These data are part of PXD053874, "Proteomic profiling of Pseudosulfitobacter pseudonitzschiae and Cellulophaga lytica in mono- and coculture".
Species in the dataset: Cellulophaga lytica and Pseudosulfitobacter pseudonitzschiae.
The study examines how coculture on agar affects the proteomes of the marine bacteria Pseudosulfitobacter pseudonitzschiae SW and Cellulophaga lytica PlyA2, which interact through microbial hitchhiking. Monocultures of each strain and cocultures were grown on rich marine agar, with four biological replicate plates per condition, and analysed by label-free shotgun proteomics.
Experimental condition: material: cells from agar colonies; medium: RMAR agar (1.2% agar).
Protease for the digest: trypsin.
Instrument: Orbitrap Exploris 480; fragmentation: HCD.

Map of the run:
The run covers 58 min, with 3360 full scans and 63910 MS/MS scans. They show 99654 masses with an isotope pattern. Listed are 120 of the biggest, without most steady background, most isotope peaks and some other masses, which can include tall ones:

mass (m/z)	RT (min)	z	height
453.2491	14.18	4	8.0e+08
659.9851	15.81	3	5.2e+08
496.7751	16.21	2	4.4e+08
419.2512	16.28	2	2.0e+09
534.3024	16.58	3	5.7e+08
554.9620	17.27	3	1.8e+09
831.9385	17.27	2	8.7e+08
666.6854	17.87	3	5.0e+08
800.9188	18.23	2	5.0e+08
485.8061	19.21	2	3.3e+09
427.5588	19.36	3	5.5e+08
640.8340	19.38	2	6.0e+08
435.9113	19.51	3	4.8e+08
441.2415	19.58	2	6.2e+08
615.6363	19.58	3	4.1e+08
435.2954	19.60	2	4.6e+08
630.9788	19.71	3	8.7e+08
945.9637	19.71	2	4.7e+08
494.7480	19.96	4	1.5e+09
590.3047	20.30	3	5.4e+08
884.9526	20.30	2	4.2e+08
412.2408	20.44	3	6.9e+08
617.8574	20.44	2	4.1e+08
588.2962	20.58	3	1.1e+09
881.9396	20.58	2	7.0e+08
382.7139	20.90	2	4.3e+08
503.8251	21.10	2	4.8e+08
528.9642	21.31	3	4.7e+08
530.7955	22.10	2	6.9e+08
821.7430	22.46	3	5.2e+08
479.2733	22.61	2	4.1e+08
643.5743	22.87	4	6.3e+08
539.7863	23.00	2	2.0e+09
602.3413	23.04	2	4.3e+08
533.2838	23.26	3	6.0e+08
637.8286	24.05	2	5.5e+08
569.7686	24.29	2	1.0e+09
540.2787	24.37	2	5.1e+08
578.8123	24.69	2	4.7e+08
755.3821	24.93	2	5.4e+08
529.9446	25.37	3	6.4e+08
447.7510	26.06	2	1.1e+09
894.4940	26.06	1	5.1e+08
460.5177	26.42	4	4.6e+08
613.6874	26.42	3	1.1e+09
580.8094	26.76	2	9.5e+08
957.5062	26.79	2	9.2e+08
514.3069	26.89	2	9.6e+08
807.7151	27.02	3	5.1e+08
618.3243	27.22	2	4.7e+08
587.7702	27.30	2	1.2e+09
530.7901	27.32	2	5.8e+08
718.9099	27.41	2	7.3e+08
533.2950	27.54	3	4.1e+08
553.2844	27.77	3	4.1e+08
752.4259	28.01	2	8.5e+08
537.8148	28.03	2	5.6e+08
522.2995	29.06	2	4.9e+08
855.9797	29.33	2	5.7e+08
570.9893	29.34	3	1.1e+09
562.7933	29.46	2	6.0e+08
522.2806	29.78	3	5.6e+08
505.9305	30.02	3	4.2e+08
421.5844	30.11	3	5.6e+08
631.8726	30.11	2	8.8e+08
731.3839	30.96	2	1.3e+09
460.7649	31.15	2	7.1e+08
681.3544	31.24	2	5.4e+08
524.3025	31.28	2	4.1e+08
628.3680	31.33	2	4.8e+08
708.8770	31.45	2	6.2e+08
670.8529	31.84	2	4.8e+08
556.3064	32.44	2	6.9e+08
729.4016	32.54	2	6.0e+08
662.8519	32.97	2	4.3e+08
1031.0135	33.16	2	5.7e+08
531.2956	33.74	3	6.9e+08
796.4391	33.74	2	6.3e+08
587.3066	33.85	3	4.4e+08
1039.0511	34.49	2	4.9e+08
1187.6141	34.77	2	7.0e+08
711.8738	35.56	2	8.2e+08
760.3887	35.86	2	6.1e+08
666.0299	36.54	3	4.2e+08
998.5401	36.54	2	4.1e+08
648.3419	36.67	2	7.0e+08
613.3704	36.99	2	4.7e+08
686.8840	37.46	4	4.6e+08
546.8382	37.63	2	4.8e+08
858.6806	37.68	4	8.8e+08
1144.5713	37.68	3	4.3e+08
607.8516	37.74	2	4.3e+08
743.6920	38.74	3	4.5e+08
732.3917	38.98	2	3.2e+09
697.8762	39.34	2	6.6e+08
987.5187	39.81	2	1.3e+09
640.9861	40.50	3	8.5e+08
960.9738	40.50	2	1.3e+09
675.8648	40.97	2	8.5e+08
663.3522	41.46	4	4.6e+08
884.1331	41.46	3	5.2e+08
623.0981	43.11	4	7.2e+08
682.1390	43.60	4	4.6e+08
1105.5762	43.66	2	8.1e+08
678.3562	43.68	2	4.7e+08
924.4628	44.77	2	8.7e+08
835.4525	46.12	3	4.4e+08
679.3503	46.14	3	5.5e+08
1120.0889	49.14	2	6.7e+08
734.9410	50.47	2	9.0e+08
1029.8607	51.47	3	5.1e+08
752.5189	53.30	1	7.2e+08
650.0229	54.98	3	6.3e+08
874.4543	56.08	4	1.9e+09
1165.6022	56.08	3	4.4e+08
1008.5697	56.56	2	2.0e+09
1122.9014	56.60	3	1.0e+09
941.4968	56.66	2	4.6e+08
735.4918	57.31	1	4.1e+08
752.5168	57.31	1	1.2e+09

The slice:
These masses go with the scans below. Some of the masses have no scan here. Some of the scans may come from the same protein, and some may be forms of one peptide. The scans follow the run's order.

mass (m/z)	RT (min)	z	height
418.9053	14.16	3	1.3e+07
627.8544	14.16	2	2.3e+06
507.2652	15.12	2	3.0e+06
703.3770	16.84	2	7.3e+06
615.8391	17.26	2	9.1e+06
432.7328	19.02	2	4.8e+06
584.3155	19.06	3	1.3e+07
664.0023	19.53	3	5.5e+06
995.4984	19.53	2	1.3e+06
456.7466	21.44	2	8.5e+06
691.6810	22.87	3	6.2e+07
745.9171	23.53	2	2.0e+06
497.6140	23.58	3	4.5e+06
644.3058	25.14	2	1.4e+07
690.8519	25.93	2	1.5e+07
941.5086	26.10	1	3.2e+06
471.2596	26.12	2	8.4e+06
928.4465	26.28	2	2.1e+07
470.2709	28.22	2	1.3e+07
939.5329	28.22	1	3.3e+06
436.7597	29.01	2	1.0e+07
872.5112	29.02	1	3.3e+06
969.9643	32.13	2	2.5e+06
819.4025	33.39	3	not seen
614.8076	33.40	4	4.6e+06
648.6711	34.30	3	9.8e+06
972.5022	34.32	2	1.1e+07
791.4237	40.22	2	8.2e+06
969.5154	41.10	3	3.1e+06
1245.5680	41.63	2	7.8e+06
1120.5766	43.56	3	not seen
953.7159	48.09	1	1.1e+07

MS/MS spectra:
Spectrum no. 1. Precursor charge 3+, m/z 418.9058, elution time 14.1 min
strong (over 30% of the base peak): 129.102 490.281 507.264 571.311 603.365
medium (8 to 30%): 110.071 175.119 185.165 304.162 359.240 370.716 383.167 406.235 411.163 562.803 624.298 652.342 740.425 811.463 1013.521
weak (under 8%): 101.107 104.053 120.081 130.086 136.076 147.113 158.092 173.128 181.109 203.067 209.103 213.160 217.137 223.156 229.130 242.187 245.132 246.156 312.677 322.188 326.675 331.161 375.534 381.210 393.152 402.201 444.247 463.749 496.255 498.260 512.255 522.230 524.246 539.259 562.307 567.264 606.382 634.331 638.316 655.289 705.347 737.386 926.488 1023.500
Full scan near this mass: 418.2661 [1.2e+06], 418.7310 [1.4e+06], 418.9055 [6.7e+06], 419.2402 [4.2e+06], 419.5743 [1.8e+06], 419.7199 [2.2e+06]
Marked peaks:
y1: 175.119
y2: 246.156
y3: 359.240
y4: 490.281
y5: 603.365
y6: 740.425
y6^2: 370.716
y7: 811.463
y7^2: 406.235
y8: 926.488
y8^2: 463.749
y9: 1013.521
y9^2: 507.264
y10^2: 571.311
y10^3: 381.210
b2: 242.187
b4: 444.247
b6: 652.342
b6^2: 326.675
y1-NH3: 158.092
y2-NH3: 229.130
y10-H2O^2: 562.307
y10-NH3^2: 562.803
b5-NH3: 498.260
b6-H2O: 634.331
int. AH-CO: 181.109
int. SD: 203.067
int. AH: 209.103
int. IM-CO: 217.137
int. IM: 245.132
int. AHI: 322.188
int. KSD: 331.161
int. KSDA: 402.201
int. SDAH: 411.163
imm K: 101.107
imm M: 104.053
imm H: 110.071
First choice: IKSDAHIMIAR - very strong
From: Tetratricopeptide TPR_1 repeat-containing protein (Celly_2286, F0RGB5)

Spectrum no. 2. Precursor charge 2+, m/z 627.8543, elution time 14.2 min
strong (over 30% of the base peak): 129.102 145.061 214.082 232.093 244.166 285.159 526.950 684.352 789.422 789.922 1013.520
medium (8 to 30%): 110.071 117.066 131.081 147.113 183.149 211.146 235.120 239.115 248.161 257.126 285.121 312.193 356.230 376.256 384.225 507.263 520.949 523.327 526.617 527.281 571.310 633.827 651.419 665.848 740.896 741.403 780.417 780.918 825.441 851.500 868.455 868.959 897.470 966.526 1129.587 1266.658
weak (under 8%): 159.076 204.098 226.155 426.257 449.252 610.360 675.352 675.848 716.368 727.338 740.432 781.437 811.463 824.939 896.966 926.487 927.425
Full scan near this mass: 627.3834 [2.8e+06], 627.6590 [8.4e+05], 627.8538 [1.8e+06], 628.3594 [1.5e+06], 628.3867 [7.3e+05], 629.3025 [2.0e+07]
Same neutral mass as scan 1, at another charge and at about the same time. Recurring here: that scan's y7, y8, y9, y9^2 and y10^2.
Marked peaks:
y7: 811.463
y8: 926.487
y9: 1013.520
y9^2: 507.263
y10^2: 571.310
b3-NH3: 312.193
imm H: 110.071
First choice: IKSDAHIMIAR - strong
From: Tetratricopeptide TPR_1 repeat-containing protein (Celly_2286, F0RGB5)
Probably co-isolated: SGSAPITHYDAEKFKTK (3+, m/z 627.32): b2 145.061, y1 147.113, b3 232.093, y2 248.161, y3 376.256, y4 523.327, y5 651.419, y7 851.500, y8 966.526, y9 1129.587

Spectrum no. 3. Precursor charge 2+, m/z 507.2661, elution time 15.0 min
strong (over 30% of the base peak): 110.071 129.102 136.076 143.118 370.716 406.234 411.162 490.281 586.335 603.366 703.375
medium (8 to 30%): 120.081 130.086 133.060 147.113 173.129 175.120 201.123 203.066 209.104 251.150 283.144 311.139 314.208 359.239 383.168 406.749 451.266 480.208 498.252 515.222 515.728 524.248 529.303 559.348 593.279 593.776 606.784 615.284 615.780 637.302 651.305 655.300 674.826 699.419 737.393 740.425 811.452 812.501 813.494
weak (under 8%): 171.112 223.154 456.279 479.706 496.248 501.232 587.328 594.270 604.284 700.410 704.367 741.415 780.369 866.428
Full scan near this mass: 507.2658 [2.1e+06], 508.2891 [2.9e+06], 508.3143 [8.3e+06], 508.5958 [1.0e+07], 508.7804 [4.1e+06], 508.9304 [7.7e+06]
Compared with scan 1, the neutral mass is about 241.18 Da lighter. Recurring here: scan 1's y1, y3, y4, y5, y6, y6^2, y7 and y7^2. Moved by the same mass: that scan's b4 to 203.066 (b2 here), b6 to 411.162 (b4 here).
Marked peaks:
y1: 175.120
y3: 359.239
y4: 490.281
y5: 603.366
y6: 740.425
y6^2: 370.716
y7: 811.452
y7^2: 406.234
b2: 203.066
b4: 411.162
b5: 524.248
y5-NH3: 586.335
a4: 383.168
a5: 496.248
precursor-H2O^2: 498.252
imm H: 110.071
First choice: SDAHIMIAR - very strong
From: Tetratricopeptide TPR_1 repeat-containing protein (Celly_2286, F0RGB5)

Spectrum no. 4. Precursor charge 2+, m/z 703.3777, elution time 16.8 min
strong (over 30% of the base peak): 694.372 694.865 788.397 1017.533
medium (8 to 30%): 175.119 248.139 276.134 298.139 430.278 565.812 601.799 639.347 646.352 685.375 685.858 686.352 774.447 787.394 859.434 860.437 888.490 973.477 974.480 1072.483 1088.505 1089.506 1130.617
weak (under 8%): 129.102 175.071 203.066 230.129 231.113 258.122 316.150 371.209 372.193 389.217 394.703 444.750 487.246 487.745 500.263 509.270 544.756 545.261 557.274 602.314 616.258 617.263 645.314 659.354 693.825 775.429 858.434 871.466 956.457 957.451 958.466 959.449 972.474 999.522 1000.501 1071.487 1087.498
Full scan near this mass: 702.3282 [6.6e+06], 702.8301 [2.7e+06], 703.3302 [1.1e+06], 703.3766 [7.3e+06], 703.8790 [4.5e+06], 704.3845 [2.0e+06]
Marked peaks:
y1: 175.119
y4: 430.278
y6: 646.352
y7: 774.447
y8: 888.490
y8^2: 444.750
y9: 1017.533
y9^2: 509.270
y10: 1130.617
y10^2: 565.812
y11^2: 639.347
b2: 276.134
b3: 389.217
y8-NH3: 871.466
y9-H2O: 999.522
y9-NH3: 1000.501
y9-H2O^2: 500.263
b2-H2O: 258.122
b3-H2O: 371.209
b3-NH3: 372.193
b8-H2O: 958.466
b8-NH3: 959.449
a2: 248.139
precursor-H2O^2: 694.372
precursor-NH3^2: 694.865
First choice: QFIENKTDAAIR - very strong
From: Tetratricopeptide TPR_1 repeat-containing protein (Celly_2286, F0RGB5)

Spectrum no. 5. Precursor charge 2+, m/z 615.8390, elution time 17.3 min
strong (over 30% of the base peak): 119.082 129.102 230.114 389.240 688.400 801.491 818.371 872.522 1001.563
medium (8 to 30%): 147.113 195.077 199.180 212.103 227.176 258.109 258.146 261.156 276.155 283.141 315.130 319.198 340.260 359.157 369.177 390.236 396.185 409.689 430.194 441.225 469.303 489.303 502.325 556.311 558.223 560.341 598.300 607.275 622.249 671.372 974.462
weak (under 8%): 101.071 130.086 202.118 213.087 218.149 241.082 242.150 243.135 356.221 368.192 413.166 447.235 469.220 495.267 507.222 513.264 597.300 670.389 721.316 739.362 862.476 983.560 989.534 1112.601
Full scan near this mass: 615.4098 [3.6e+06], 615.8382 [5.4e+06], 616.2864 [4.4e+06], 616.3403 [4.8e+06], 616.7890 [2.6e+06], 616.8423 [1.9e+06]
Marked peaks:
y1: 147.113
y2: 218.149
y3: 319.198
y4: 390.236
y5: 489.303
y6: 560.341
y7: 688.400
y8: 801.491
y9: 872.522
y10: 1001.563
b2: 230.114
b3: 359.157
b4: 430.194
y1-H2O: 129.102
y1-NH3: 130.086
y7-H2O: 670.389
y7-NH3: 671.372
y10-H2O: 983.560
y11-NH3: 1112.601
y11-H2O^2: 556.311
b2-H2O: 212.103
b2-NH3: 213.087
b4-NH3: 413.166
a2: 202.118
int. IQ: 242.150
imm Q: 101.071
First choice: TQEAIQAVATAK - very strong
From: Tetratricopeptide TPR_1 repeat-containing protein (Celly_2286, F0RGB5)
Probably co-isolated: QEGVPVDMDNK (2+, m/z 616.29): b2 258.109, y2 261.156, b3 315.130, y4 507.222, y5 622.249, y6 721.316, y7 818.371, y9 974.462

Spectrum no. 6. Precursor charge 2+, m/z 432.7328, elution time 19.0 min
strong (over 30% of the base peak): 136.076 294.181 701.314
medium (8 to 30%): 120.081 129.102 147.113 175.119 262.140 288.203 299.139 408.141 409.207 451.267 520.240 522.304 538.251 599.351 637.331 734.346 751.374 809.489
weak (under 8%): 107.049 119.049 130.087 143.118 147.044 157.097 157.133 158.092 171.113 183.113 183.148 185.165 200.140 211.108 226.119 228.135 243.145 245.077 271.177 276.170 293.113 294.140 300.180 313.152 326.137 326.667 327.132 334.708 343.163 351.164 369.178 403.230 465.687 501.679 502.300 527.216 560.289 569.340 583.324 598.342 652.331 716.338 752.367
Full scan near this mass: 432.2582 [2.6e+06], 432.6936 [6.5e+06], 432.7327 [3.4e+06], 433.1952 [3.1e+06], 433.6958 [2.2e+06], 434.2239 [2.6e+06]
Marked peaks:
y1: 175.119
y2: 288.203
y3: 451.267
y4: 522.304
y5: 637.331
y6: 751.374
b2: 228.135
b3: 343.163
y1-NH3: 158.092
y2-NH3: 271.177
y6-NH3: 734.346
b2-NH3: 211.108
b3-NH3: 326.137
a2: 200.140
imm Y: 136.076
First choice: LNDAYLR - very strong
From: Tetratricopeptide TPR_1 repeat-containing protein (Celly_2286, F0RGB5)

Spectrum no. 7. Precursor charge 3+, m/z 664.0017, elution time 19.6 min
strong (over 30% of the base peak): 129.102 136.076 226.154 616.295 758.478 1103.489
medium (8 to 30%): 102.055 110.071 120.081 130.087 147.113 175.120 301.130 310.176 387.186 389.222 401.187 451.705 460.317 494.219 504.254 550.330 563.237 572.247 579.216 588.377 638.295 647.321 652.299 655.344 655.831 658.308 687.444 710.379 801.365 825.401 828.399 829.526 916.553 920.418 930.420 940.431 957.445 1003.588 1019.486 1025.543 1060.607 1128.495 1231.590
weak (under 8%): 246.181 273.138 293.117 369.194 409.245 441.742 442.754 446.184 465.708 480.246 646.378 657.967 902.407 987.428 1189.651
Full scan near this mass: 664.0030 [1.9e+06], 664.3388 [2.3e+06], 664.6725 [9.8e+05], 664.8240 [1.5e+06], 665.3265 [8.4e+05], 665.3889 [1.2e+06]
Marked peaks:
y1: 147.113
y2: 246.181
y4: 460.317
y5: 588.377
y6: 687.444
y7: 758.478
y8: 829.526
y9: 916.553
y10: 1003.588
y11: 1060.607
y12: 1189.651
b5: 638.295
b6: 801.365
b6^2: 401.187
b7: 930.420
b7^2: 465.708
b8: 987.428
b8^2: 494.219
b12^2: 652.299
y1-H2O: 129.102
y1-NH3: 130.087
b10-H2O^2: 572.247
a7: 902.407
imm E: 102.055
imm H: 110.071
imm Y: 136.076
First choice: HKEQDYEGSSAAVQTLVK - very strong
From: Tetratricopeptide TPR_1 repeat-containing protein (Celly_2286, F0RGB5)

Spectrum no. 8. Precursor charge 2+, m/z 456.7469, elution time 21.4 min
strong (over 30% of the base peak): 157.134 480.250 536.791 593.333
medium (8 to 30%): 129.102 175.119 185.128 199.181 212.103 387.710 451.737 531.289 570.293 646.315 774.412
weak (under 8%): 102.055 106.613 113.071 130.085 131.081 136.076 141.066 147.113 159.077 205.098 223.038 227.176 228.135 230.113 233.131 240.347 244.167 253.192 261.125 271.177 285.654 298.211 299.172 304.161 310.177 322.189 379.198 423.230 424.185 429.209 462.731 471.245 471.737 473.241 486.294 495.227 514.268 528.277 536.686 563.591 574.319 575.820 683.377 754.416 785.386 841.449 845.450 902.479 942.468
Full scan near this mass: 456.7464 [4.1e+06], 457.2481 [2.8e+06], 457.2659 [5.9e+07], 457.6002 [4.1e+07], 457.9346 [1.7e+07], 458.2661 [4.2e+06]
Marked peaks:
y1: 147.113
y2: 310.177
y3: 473.241
y4: 570.293
y4^2: 285.654
y5: 683.377
y6: 754.416
y7: 841.449
b2: 159.077
b3: 230.113
y1-H2O: 129.102
y1-NH3: 130.085
b2-H2O: 141.066
b3-H2O: 212.103
a2: 131.081
imm Y: 136.076
First choice: ASALPYYK - very strong
From: Tetratricopeptide TPR_1 repeat-containing protein (Celly_2286, F0RGB5)
Probably co-isolated: AILIGGAKDNLER (3+, m/z 457.27): y1 175.119, b2 185.128, b3 298.211, y2 304.161, y4 531.289, y5 646.315, y6 774.412, y7 845.450

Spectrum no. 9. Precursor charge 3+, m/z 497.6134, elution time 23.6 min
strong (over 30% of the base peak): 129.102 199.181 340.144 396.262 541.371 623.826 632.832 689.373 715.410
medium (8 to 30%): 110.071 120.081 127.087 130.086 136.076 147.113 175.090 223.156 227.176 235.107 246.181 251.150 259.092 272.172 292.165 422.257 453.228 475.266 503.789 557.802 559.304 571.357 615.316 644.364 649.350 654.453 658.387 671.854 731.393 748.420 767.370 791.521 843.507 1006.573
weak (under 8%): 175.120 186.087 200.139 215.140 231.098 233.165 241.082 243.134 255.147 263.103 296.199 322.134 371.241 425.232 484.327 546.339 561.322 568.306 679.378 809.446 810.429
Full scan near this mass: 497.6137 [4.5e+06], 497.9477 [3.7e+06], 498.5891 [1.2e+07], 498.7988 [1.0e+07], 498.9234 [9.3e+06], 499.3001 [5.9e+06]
Marked peaks:
y1: 175.120
y2: 272.172
y3: 371.241
y4: 484.327
y5: 571.357
y6: 658.387
y7: 715.410
y8: 843.507
y8^2: 422.257
y9: 1006.573
y9^2: 503.789
y10^2: 568.306
y11^2: 632.832
y12^2: 689.373
b2: 227.176
y2-NH3: 255.147
y10-H2O^2: 559.304
y11-H2O^2: 623.826
a2: 199.181
int. IE-CO: 215.140
int. EE-CO: 231.098
int. EE-H2O: 241.082
int. IE: 243.134
int. EE: 259.092
int. YK: 292.165
imm Y: 136.076
First choice: LIEEYKGSSLVPR - very strong
From: Tetratricopeptide TPR_1 repeat-containing protein (Celly_2286, F0RGB5)
Probably co-isolated: AMHIPVVVK (2+, m/z 497.30): y1 147.113, y2 246.181, b3 340.144, b4 453.228, y5 541.371, b6 649.350, y6 654.453, b7 748.420, y7 791.521

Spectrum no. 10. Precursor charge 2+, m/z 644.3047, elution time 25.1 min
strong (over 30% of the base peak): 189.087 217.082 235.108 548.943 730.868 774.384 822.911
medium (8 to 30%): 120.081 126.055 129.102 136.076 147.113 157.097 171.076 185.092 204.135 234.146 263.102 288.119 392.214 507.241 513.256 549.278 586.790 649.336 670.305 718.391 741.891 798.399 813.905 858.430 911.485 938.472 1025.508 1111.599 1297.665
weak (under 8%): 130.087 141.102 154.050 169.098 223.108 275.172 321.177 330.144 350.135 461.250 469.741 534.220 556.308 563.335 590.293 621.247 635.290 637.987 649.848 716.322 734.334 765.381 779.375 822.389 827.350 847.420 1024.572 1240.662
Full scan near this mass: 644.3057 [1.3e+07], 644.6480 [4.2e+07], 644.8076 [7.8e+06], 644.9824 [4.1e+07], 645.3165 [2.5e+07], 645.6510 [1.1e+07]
Marked peaks:
y1: 147.113
y2: 204.135
y3: 275.172
y4: 461.250
y5: 590.293
y6: 718.391
y8: 938.472
y8^2: 469.741
y9: 1025.508
y9^2: 513.256
y10^2: 586.790
b2: 263.102
b3: 350.135
b7: 827.350
y1-H2O: 129.102
y1-NH3: 130.087
a2: 235.108
imm F: 120.081
imm Y: 136.076
First choice: DFSGYKEWAGK - very strong
From: Tetratricopeptide TPR_1 repeat-containing protein (Celly_2286, F0RGB5)

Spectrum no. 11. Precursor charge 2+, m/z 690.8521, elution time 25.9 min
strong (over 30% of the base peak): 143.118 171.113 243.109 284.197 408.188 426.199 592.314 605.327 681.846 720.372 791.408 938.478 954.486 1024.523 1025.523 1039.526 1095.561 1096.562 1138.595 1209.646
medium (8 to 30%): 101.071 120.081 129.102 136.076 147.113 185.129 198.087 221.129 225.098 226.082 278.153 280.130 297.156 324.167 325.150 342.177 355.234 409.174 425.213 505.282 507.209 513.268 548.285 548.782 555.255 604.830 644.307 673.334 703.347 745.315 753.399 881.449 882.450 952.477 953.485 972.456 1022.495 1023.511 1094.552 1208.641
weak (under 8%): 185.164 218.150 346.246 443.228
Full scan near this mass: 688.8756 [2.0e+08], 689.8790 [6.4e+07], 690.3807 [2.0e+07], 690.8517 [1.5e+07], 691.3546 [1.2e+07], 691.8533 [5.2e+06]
Marked peaks:
y1: 147.113
y2: 278.153
y4: 505.282
y5: 592.314
y6: 720.372
y7: 791.408
y8: 938.478
y9: 1039.526
y10: 1138.595
b2: 243.109
b3: 342.177
b4: 443.228
y1-H2O: 129.102
y6-NH3: 703.347
y9-NH3: 1022.495
b2-H2O: 225.098
b2-NH3: 226.082
b3-H2O: 324.167
b3-NH3: 325.150
b4-H2O: 425.213
b4-NH3: 426.199
b6-NH3: 644.307
b9-H2O: 972.456
a1: 101.071
precursor-H2O^2: 681.846
imm F: 120.081
First choice: QNVTFAQSNLMK - very strong
From: Tetratricopeptide TPR_1 repeat-containing protein (Celly_2286, F0RGB5)

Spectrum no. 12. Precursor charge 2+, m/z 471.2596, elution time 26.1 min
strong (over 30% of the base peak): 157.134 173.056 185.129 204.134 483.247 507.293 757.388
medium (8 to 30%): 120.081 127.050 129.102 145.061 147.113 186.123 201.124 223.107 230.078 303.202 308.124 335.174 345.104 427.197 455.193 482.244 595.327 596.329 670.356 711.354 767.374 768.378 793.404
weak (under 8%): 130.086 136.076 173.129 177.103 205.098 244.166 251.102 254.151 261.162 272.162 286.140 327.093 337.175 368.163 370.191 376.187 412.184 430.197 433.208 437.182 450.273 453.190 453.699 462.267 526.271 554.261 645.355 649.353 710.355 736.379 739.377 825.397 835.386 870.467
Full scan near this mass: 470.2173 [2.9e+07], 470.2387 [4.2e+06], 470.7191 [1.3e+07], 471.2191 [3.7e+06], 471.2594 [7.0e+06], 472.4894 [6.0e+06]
Marked peaks:
y1: 147.113
y2: 204.134
y3: 303.202
y4: 450.273
y5: 507.293
y5^2: 254.151
y6: 670.356
y7: 757.388
y8: 870.467
b2: 185.129
b3: 272.162
y1-H2O: 129.102
y1-NH3: 130.086
y2-H2O: 186.123
y7-H2O: 739.377
y7-H2O^2: 370.191
a2: 157.134
a3: 244.166
int. LS-CO: 173.129
int. GF-CO: 177.103
int. LS: 201.124
int. GF: 205.098
int. SY-CO: 223.107
int. SY: 251.102
int. SYG: 308.124
int. YGF: 368.163
int. SYGF: 455.193
imm F: 120.081
imm Y: 136.076
First choice: ALSYGFVGK - very strong
From: Tetratricopeptide TPR_1 repeat-containing protein (Celly_2286, F0RGB5)
Probably co-isolated: DGGDIFMGK (2+, m/z 470.22): b2 173.056, b3 230.078, y3 335.174, b4 345.104, y4 482.244, y5 595.327, y6 710.355, y7 767.374

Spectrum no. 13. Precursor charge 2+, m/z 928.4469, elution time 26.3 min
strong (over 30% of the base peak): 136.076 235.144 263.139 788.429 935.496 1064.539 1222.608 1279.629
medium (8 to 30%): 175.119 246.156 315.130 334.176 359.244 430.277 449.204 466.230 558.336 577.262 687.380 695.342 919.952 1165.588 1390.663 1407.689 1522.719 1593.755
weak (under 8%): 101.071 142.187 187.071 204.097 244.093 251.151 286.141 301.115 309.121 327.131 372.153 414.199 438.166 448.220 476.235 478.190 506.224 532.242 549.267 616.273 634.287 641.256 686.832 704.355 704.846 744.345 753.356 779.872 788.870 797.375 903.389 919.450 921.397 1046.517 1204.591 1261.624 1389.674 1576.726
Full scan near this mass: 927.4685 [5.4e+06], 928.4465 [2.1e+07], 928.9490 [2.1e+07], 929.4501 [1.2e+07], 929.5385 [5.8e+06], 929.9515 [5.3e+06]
Marked peaks:
y1: 175.119
y2: 246.156
y3: 359.244
y4: 430.277
y5: 558.336
y6: 687.380
y7: 788.429
y8: 935.496
y9: 1064.539
y10: 1165.588
y11: 1222.608
y12: 1279.629
y13: 1407.689
y14: 1522.719
y15: 1593.755
y15^2: 797.375
b2: 263.139
b3: 334.176
b4: 449.204
b5: 577.262
b6: 634.287
b9: 921.397
y11-H2O: 1204.591
y12-H2O: 1261.624
y13-H2O: 1389.674
y13-NH3: 1390.663
y13-H2O^2: 695.342
y15-NH3: 1576.726
y15-NH3^2: 788.870
b6-H2O: 616.273
b9-H2O: 903.389
a2: 235.144
a5: 549.267
precursor-H2O^2: 919.450
int. AD: 187.071
int. DQ: 244.093
int. VAD: 286.141
int. DQG: 301.115
int. ADQ: 315.130
int. ADQG: 372.153
int. VADQ: 414.199
int. FTEQ: 506.224
imm Q: 101.071
imm Y: 136.076
precursor-H2O^2 iso1: 919.952
First choice: YVADQGGTEFTEQAIAR - very strong
From: Tetratricopeptide TPR_1 repeat-containing protein (Celly_2286, F0RGB5)

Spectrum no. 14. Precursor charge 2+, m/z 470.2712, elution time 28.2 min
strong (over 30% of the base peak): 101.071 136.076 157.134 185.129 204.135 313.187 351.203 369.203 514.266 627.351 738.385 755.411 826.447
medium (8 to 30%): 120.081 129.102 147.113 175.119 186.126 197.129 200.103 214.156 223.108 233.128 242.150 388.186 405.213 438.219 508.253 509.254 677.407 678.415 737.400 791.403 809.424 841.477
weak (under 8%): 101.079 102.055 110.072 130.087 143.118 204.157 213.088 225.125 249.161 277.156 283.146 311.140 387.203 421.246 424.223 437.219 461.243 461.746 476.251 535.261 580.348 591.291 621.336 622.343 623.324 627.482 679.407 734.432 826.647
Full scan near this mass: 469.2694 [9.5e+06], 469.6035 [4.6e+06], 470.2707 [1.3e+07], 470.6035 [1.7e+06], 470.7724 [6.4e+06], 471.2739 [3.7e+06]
Marked peaks:
y1: 147.113
y2: 204.135
y3: 351.203
y4: 514.266
y5: 627.351
y6: 755.411
y7: 826.447
b2: 185.129
b3: 313.187
y1-H2O: 129.102
y1-NH3: 130.087
y2-H2O: 186.126
y6-NH3: 738.385
y7-NH3: 809.424
y7-NH3^2: 405.213
a2: 157.134
int. AQ: 200.103
int. QL-CO: 214.156
int. QL: 242.150
int. LY-CO: 249.161
int. LY: 277.156
int. YF-CO: 283.146
int. YF: 311.140
int. LYF: 424.223
int. AQLY: 476.251
imm Q: 101.071
imm F: 120.081
imm Y: 136.076
First choice: LAQLYFGK - very strong
From: Tetratricopeptide TPR_1 repeat-containing protein (Celly_2286, F0RGB5)

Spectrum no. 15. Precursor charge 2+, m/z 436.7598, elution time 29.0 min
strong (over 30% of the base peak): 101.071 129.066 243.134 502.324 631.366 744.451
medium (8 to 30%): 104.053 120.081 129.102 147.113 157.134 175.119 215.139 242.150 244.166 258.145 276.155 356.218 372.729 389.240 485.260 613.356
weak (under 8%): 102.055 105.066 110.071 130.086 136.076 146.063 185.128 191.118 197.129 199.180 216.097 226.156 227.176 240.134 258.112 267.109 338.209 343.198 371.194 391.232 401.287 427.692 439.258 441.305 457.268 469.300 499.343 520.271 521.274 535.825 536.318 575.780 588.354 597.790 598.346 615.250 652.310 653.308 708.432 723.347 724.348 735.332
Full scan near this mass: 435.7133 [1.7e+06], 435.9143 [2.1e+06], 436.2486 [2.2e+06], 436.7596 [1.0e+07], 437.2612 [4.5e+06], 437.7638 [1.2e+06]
Marked peaks:
y1: 147.113
y2: 276.155
y3: 389.240
y4: 502.324
y5: 631.366
y6: 744.451
y6^2: 372.729
b2: 129.066
b3: 242.150
b4: 371.194
y1-H2O: 129.102
y1-NH3: 130.086
y2-H2O: 258.145
y5-H2O: 613.356
a2: 101.071
a4: 343.198
int. AL-CO: 157.134
int. AL: 185.128
int. LL-CO: 199.180
int. LE-CO: 215.139
int. LL: 227.176
int. LE: 243.134
int. LEL-H2O: 338.209
int. LEL: 356.218
int. LELL: 469.300
int. ELLE: 485.260
imm E: 102.055
First choice: GALELLEK - very strong
From: Tetratricopeptide TPR_1 repeat-containing protein (Celly_2286, F0RGB5)

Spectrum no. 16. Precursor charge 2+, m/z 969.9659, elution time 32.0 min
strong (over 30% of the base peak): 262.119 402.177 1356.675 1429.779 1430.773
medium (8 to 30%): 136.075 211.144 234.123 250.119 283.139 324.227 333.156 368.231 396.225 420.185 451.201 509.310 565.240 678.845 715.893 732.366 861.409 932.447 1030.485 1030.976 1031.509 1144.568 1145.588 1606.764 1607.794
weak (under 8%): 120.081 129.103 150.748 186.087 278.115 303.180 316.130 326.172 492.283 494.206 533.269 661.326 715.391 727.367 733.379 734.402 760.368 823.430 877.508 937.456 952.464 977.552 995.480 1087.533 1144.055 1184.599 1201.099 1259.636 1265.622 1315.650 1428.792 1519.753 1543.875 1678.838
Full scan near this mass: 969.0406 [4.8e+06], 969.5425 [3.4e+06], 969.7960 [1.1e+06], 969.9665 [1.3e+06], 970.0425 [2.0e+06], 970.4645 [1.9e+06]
Marked peaks:
y2: 303.180
y4: 533.269
y5: 661.326
y6: 732.366
y7: 861.409
y8: 932.447
y9: 1031.509
y11: 1259.636
y12: 1356.675
y12^2: 678.845
y13: 1519.753
y13^2: 760.368
y14: 1606.764
b2: 262.119
b3: 333.156
b4: 420.185
b3-NH3: 316.130
b4-H2O: 402.177
b5-H2O: 565.240
a2: 234.123
int. PDI: 326.172
imm F: 120.081
imm Y: 136.075
First choice: NFASYPDIVAEAQTEQR - very strong
From: Tetratricopeptide TPR_1 repeat-containing protein (Celly_2286, F0RGB5)

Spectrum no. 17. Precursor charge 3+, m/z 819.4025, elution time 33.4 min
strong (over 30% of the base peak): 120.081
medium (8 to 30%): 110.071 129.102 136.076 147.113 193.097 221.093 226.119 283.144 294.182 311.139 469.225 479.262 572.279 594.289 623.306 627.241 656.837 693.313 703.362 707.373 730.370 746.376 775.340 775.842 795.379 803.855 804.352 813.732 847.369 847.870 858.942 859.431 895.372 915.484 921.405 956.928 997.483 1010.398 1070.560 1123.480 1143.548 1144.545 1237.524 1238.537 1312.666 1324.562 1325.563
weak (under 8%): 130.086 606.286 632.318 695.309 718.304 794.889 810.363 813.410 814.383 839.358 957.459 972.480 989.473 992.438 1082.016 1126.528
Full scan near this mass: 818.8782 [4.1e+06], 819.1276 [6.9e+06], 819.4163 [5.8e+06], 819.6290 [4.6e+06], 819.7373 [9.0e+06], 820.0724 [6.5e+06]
Marked peaks:
y1: 147.113
y2: 294.182
y4: 479.262
y5: 594.289
y6: 707.373
y12: 1312.666
y12^2: 656.837
y13^2: 730.370
y14^2: 794.889
y15^2: 858.942
y16^2: 915.484
b2: 221.093
b5: 627.241
b17^2: 989.473
b19^2: 1082.016
y1-H2O: 129.102
y1-NH3: 130.086
b9-H2O: 1126.528
b14-NH3^2: 810.363
a2: 193.097
precursor-NH3^3: 813.732
imm H: 110.071
imm F: 120.081
imm Y: 136.076
First choice: GYENYIKEFPNGSHILDANFK - very strong
From: Tetratricopeptide TPR_1 repeat-containing protein (Celly_2286, F0RGB5)
Probably co-isolated: FYYKGAELNGFAAFSGPQSNIDSDSHYMR (4+, m/z 818.87): b2 311.139, y3 469.225, y4 606.286, y5 693.313, y7 895.372, b8 972.480, y8 1010.398, y9 1123.480, b10 1143.548, y10 1237.524, y11 1324.562

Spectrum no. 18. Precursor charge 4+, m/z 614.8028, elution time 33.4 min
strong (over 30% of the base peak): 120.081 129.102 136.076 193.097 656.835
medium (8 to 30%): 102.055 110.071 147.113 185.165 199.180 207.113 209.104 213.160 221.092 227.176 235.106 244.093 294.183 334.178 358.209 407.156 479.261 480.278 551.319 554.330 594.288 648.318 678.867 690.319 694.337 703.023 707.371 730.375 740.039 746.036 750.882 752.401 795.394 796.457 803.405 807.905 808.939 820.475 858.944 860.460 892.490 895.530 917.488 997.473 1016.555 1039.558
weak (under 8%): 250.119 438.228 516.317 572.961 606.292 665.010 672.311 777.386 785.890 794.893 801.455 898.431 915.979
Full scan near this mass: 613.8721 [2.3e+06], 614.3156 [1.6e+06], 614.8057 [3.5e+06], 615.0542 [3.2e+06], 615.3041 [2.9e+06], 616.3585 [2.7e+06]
Same neutral mass as scan 17, at another charge and at about the same time. Recurring here: that scan's y2, y4, y5, y6, y12^2, y13^2, y14^2 and y15^2.
Marked peaks:
y1: 147.113
y2: 294.183
y4: 479.261
y5: 594.288
y6: 707.371
y12^2: 656.835
y12^3: 438.228
y13^2: 730.375
y14^2: 794.893
y15^2: 858.944
y15^3: 572.961
y17^3: 665.010
y18^3: 703.023
y19^3: 746.036
b2: 221.092
y1-H2O: 129.102
y12-NH3^2: 648.318
y14-H2O^2: 785.890
a2: 193.097
int. IL-CO: 199.180
int. IL: 227.176
int. EN: 244.093
int. YEN: 407.156
imm E: 102.055
imm H: 110.071
imm F: 120.081
imm Y: 136.076
y14^2 iso1: 795.394
First choice: GYENYIKEFPNGSHILDANFK - very strong
From: Tetratricopeptide TPR_1 repeat-containing protein (Celly_2286, F0RGB5)

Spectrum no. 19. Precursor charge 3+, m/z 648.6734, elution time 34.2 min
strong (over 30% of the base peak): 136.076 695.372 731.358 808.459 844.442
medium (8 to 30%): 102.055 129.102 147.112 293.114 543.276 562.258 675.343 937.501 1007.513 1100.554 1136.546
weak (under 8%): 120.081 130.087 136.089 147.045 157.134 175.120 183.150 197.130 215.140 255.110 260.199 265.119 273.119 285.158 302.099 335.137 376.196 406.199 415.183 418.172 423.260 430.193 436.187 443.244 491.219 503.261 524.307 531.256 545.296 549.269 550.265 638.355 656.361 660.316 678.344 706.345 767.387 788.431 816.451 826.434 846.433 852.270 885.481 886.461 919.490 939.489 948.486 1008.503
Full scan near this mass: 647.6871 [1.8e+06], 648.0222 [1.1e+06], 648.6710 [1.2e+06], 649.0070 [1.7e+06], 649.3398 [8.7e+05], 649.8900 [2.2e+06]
Marked peaks:
y1: 147.112
y2: 260.199
y3: 423.260
y4: 524.307
y5: 638.355
y6: 695.372
y7: 808.459
y8: 937.501
y9: 1100.554
b5: 545.296
b6: 660.316
b7: 731.358
b8: 844.442
b9: 1007.513
b10: 1136.546
y1-H2O: 129.102
y1-NH3: 130.087
y6-NH3: 678.344
y8-H2O: 919.490
b8-H2O: 826.434
a8: 816.451
int. TL-H2O: 197.130
int. TL: 215.140
int. GNT-H2O: 255.110
int. TY: 265.119
int. GNT: 273.119
int. LGN: 285.158
int. YE: 293.114
int. DDA: 302.099
int. LYE: 406.199
int. DDAL: 415.183
int. KDDA: 430.193
int. GNTY: 436.187
imm E: 102.055
imm Y: 136.076
First choice: STLKDDALYELGNTYIK - very strong
From: Tetratricopeptide TPR_1 repeat-containing protein (Celly_2286, F0RGB5)

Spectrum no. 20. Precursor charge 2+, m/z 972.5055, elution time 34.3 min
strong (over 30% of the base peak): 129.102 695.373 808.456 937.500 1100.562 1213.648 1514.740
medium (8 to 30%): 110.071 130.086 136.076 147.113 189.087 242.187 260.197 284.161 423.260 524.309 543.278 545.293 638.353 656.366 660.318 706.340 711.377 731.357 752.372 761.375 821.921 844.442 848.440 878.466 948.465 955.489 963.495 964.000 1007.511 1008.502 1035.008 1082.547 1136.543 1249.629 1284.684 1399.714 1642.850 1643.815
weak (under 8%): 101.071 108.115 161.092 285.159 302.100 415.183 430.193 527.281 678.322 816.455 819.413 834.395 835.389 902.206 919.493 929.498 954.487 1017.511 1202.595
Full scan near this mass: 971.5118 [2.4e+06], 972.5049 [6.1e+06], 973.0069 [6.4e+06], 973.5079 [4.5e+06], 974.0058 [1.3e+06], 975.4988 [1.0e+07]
The same neutral mass as scan 19, at another charge and at about the same time. Recurring here: that scan's y2, y3, y4, y5, y6, y7, y8 and y9.
Marked peaks:
y1: 147.113
y2: 260.197
y3: 423.260
y4: 524.309
y5: 638.353
y6: 695.373
y7: 808.456
y8: 937.500
y9: 1100.562
y10: 1213.648
y11: 1284.684
y12: 1399.714
y13: 1514.740
y14^2: 821.921
y15^2: 878.466
b2: 189.087
b5: 545.293
b6: 660.318
b7: 731.357
b8: 844.442
b9: 1007.511
b10: 1136.543
b11: 1249.629
b14^2: 761.375
y1-H2O: 129.102
y1-NH3: 130.086
y2-H2O: 242.187
y8-H2O: 919.493
y9-H2O: 1082.547
b3-H2O: 284.161
b5-H2O: 527.281
b14-H2O^2: 752.372
b15-NH3^2: 834.395
a2: 161.092
precursor-H2O^2: 963.495
int. DDA: 302.100
int. DDAL: 415.183
int. KDDA: 430.193
imm Y: 136.076
precursor-H2O^2 iso1: 964.000
First choice: STLKDDALYELGNTYIK - very strong
From: Tetratricopeptide TPR_1 repeat-containing protein (Celly_2286, F0RGB5)

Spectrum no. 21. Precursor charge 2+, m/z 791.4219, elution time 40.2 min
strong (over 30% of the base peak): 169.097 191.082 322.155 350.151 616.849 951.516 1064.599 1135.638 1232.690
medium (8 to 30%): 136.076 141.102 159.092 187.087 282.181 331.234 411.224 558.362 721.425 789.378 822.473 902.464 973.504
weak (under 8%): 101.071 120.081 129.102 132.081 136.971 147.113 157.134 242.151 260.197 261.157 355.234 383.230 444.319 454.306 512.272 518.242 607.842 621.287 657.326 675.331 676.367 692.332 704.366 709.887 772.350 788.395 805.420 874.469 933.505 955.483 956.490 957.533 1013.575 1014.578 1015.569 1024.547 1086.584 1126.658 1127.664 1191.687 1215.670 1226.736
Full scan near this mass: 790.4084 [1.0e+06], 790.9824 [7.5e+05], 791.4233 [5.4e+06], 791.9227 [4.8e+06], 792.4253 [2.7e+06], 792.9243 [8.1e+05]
Marked peaks:
y1: 147.113
y2: 260.197
y3: 331.234
y4: 444.319
y5: 558.362
y6: 721.425
y7: 822.473
y8: 951.516
y9: 1064.599
y10: 1135.638
y11: 1232.690
y11^2: 616.849
y12^2: 709.887
b2: 350.151
b4: 518.242
y1-H2O: 129.102
y8-H2O: 933.505
y11-NH3: 1215.670
y11-H2O^2: 607.842
a2: 322.155
int. PA-CO: 141.102
int. PA: 169.097
int. PAI: 282.181
int. PAIE: 411.224
int. PAIET: 512.272
int. PAIETY: 675.331
imm Y: 136.076
imm W: 159.092
First choice: YWPAIETYNIALK - very strong
From: Tetratricopeptide TPR_1 repeat-containing protein (Celly_2286, F0RGB5)

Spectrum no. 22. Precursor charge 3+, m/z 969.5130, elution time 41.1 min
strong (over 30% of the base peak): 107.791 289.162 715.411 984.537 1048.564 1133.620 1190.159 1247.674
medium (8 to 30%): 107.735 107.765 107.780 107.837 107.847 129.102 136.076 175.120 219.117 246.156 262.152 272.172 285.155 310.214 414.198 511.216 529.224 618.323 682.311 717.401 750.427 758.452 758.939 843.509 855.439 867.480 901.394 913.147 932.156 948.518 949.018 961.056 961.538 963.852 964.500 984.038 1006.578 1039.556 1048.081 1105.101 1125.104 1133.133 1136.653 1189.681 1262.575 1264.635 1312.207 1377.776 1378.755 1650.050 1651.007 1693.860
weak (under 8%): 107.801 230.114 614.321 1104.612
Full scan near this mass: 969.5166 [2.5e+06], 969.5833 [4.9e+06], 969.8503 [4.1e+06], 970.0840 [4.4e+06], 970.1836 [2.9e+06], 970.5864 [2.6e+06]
Against scan 9, the neutral mass is about 1415.70 Da heavier. The peaks in common include scan 9's y1, y2, y7, y8 and y9.
Marked peaks:
y1: 175.120
y2: 272.172
y7: 715.411
y8: 843.509
y9: 1006.578
y11: 1264.635
y16^2: 948.518
y17^2: 984.038
y18^2: 1048.081
y19^2: 1104.612
y20^2: 1133.133
y21^2: 1189.681
b3: 285.155
b4: 414.198
b5: 529.224
y18-NH3^2: 1039.556
b5-H2O: 511.216
b7-NH3: 682.311
precursor-NH3^3: 963.852
int. LVP: 310.214
imm Y: 136.076
y16^2 iso1: 949.018
y17^2 iso1: 984.537
First choice: LGNEDLGLQAYNKLIEEYKGSSLVPR - very strong
From: Tetratricopeptide TPR_1 repeat-containing protein (Celly_2286, F0RGB5)

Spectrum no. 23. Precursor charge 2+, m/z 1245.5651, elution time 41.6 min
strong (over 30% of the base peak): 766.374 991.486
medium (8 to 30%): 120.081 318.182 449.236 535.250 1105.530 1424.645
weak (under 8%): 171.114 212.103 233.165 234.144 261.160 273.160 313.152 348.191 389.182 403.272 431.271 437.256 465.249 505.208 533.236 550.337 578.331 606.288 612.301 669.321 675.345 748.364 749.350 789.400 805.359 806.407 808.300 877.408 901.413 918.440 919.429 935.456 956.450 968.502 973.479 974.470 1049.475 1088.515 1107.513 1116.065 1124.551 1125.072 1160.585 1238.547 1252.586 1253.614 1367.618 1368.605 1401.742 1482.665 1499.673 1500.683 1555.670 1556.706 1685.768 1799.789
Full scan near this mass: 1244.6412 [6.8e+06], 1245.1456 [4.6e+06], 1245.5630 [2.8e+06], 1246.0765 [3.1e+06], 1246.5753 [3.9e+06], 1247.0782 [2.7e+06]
Marked peaks:
y2: 234.144
y3: 348.191
y4: 449.236
y5: 612.301
y6: 669.321
y7: 766.374
y9: 991.486
y10: 1105.530
y11: 1252.586
y12: 1367.618
y13: 1424.645
y14: 1555.670
b2: 171.114
b3: 318.182
b4: 431.271
b5: 578.331
b7: 806.407
b8: 935.456
b11: 1238.547
b13: 1499.673
y7-H2O: 748.364
y7-NH3: 749.350
y8-NH3: 877.408
y9-H2O: 973.479
y9-NH3: 974.470
y10-NH3: 1088.515
b6-NH3: 675.345
b7-NH3: 789.400
b8-NH3: 918.440
b9-NH3: 1049.475
b12-NH3: 1368.605
b13-NH3: 1482.665
a4: 403.272
a5: 550.337
int. NP: 212.103
int. FI-CO: 233.165
int. FI: 261.160
int. GFIF: 465.249
int. FNNE: 505.208
int. PGYTN: 533.236
imm F: 120.081
b13 iso1: 1500.683
First choice: LGFIFNNEMGDFNPQPGYTNSK - strong

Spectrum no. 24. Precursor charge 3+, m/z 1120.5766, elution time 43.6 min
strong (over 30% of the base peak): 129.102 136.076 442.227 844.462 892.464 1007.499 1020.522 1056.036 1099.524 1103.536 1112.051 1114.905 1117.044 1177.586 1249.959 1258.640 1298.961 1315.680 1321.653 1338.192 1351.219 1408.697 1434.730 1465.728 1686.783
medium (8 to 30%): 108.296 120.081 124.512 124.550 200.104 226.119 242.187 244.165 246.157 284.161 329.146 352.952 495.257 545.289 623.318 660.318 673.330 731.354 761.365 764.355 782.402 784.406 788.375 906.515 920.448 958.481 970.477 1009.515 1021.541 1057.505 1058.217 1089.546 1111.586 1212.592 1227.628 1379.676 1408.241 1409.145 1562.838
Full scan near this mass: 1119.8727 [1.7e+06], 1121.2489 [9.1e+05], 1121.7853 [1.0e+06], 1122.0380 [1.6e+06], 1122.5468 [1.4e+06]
Against scan 19, this peptide measures about 1415.71 Da heavier. Shared peaks include that scan's b5, b6, b7 and b9. Shifted by that mass: that scan's y1 to 1562.838 (y14 here).
Marked peaks:
y4: 495.257
y5: 623.318
y8: 906.515
y9: 1021.541
y12: 1321.653
y13: 1434.730
y14: 1562.838
y19^2: 1056.036
y22^2: 1258.640
y26^2: 1465.728
b5: 545.289
b6: 660.318
b7: 731.354
b9: 1007.499
b14^2: 761.365
b22^2: 1227.628
y1-H2O: 129.102
b3-H2O: 284.161
precursor-NH3^3: 1114.905
imm Y: 136.076
First choice: STLKDDALYELGNTYIKLGNEDLGLQAYNK - very strong
From: Tetratricopeptide TPR_1 repeat-containing protein (Celly_2286, F0RGB5)

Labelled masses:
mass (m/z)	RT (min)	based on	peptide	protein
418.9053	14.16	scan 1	IKSDAHIMIAR	Tetratricopeptide TPR_1 repeat-containing protein (F0RGB5)
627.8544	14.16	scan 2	IKSDAHIMIAR	Tetratricopeptide TPR_1 repeat-containing protein (F0RGB5)
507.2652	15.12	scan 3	SDAHIMIAR	Tetratricopeptide TPR_1 repeat-containing protein (F0RGB5)
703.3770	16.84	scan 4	QFIENKTDAAIR	Tetratricopeptide TPR_1 repeat-containing protein (F0RGB5)
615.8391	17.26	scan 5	TQEAIQAVATAK	Tetratricopeptide TPR_1 repeat-containing protein (F0RGB5)
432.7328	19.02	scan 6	LNDAYLR	Tetratricopeptide TPR_1 repeat-containing protein (F0RGB5)
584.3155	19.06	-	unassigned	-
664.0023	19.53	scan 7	HKEQDYEGSSAAVQTLVK	Tetratricopeptide TPR_1 repeat-containing protein (F0RGB5)
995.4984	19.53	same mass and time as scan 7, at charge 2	HKEQDYEGSSAAVQTLVK	Tetratricopeptide TPR_1 repeat-containing protein (F0RGB5)
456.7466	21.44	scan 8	ASALPYYK	Tetratricopeptide TPR_1 repeat-containing protein (F0RGB5)
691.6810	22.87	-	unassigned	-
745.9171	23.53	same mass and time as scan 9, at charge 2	LIEEYKGSSLVPR	Tetratricopeptide TPR_1 repeat-containing protein (F0RGB5)
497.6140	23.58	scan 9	LIEEYKGSSLVPR	Tetratricopeptide TPR_1 repeat-containing protein (F0RGB5)
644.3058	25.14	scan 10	DFSGYKEWAGK	Tetratricopeptide TPR_1 repeat-containing protein (F0RGB5)
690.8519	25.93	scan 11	QNVTFAQSNLMK	Tetratricopeptide TPR_1 repeat-containing protein (F0RGB5)
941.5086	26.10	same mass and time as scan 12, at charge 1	ALSYGFVGK	Tetratricopeptide TPR_1 repeat-containing protein (F0RGB5)
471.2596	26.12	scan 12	ALSYGFVGK	Tetratricopeptide TPR_1 repeat-containing protein (F0RGB5)
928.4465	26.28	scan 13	YVADQGGTEFTEQAIAR	Tetratricopeptide TPR_1 repeat-containing protein (F0RGB5)
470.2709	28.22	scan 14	LAQLYFGK	Tetratricopeptide TPR_1 repeat-containing protein (F0RGB5)
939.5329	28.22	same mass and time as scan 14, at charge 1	LAQLYFGK	Tetratricopeptide TPR_1 repeat-containing protein (F0RGB5)
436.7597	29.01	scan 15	GALELLEK	Tetratricopeptide TPR_1 repeat-containing protein (F0RGB5)
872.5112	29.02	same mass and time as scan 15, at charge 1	GALELLEK	Tetratricopeptide TPR_1 repeat-containing protein (F0RGB5)
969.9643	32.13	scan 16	NFASYPDIVAEAQTEQR	Tetratricopeptide TPR_1 repeat-containing protein (F0RGB5)
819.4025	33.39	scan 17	GYENYIKEFPNGSHILDANFK	Tetratricopeptide TPR_1 repeat-containing protein (F0RGB5)
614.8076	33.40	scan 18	GYENYIKEFPNGSHILDANFK	Tetratricopeptide TPR_1 repeat-containing protein (F0RGB5)
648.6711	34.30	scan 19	STLKDDALYELGNTYIK	Tetratricopeptide TPR_1 repeat-containing protein (F0RGB5)
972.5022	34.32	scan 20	STLKDDALYELGNTYIK	Tetratricopeptide TPR_1 repeat-containing protein (F0RGB5)
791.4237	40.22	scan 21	YWPAIETYNIALK	Tetratricopeptide TPR_1 repeat-containing protein (F0RGB5)
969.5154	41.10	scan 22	LGNEDLGLQAYNKLIEEYKGSSLVPR	Tetratricopeptide TPR_1 repeat-containing protein (F0RGB5)
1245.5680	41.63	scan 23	LGFIFNNEMGDFNPQPGYTNSK	-
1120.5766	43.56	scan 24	STLKDDALYELGNTYIKLGNEDLGLQAYNK	Tetratricopeptide TPR_1 repeat-containing protein (F0RGB5)
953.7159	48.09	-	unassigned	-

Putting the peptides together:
- Scans 1, 2, 3, 4, 5, 6, 7, 8, 9, 10, 11, 12, 13, 14, 15, 16, 17, 18, 19, 20, 21, 22 and 24: 20 peptides of Tetratricopeptide TPR_1 repeat-containing protein (Celly_2286, F0RGB5). These scans cover residues 395-402, 526-532, 543-555, 569-577, 595-637, 669-680, 720-760, 764-788, 817-828, 856-866, 905-933 and 961-977 of its 995 residues.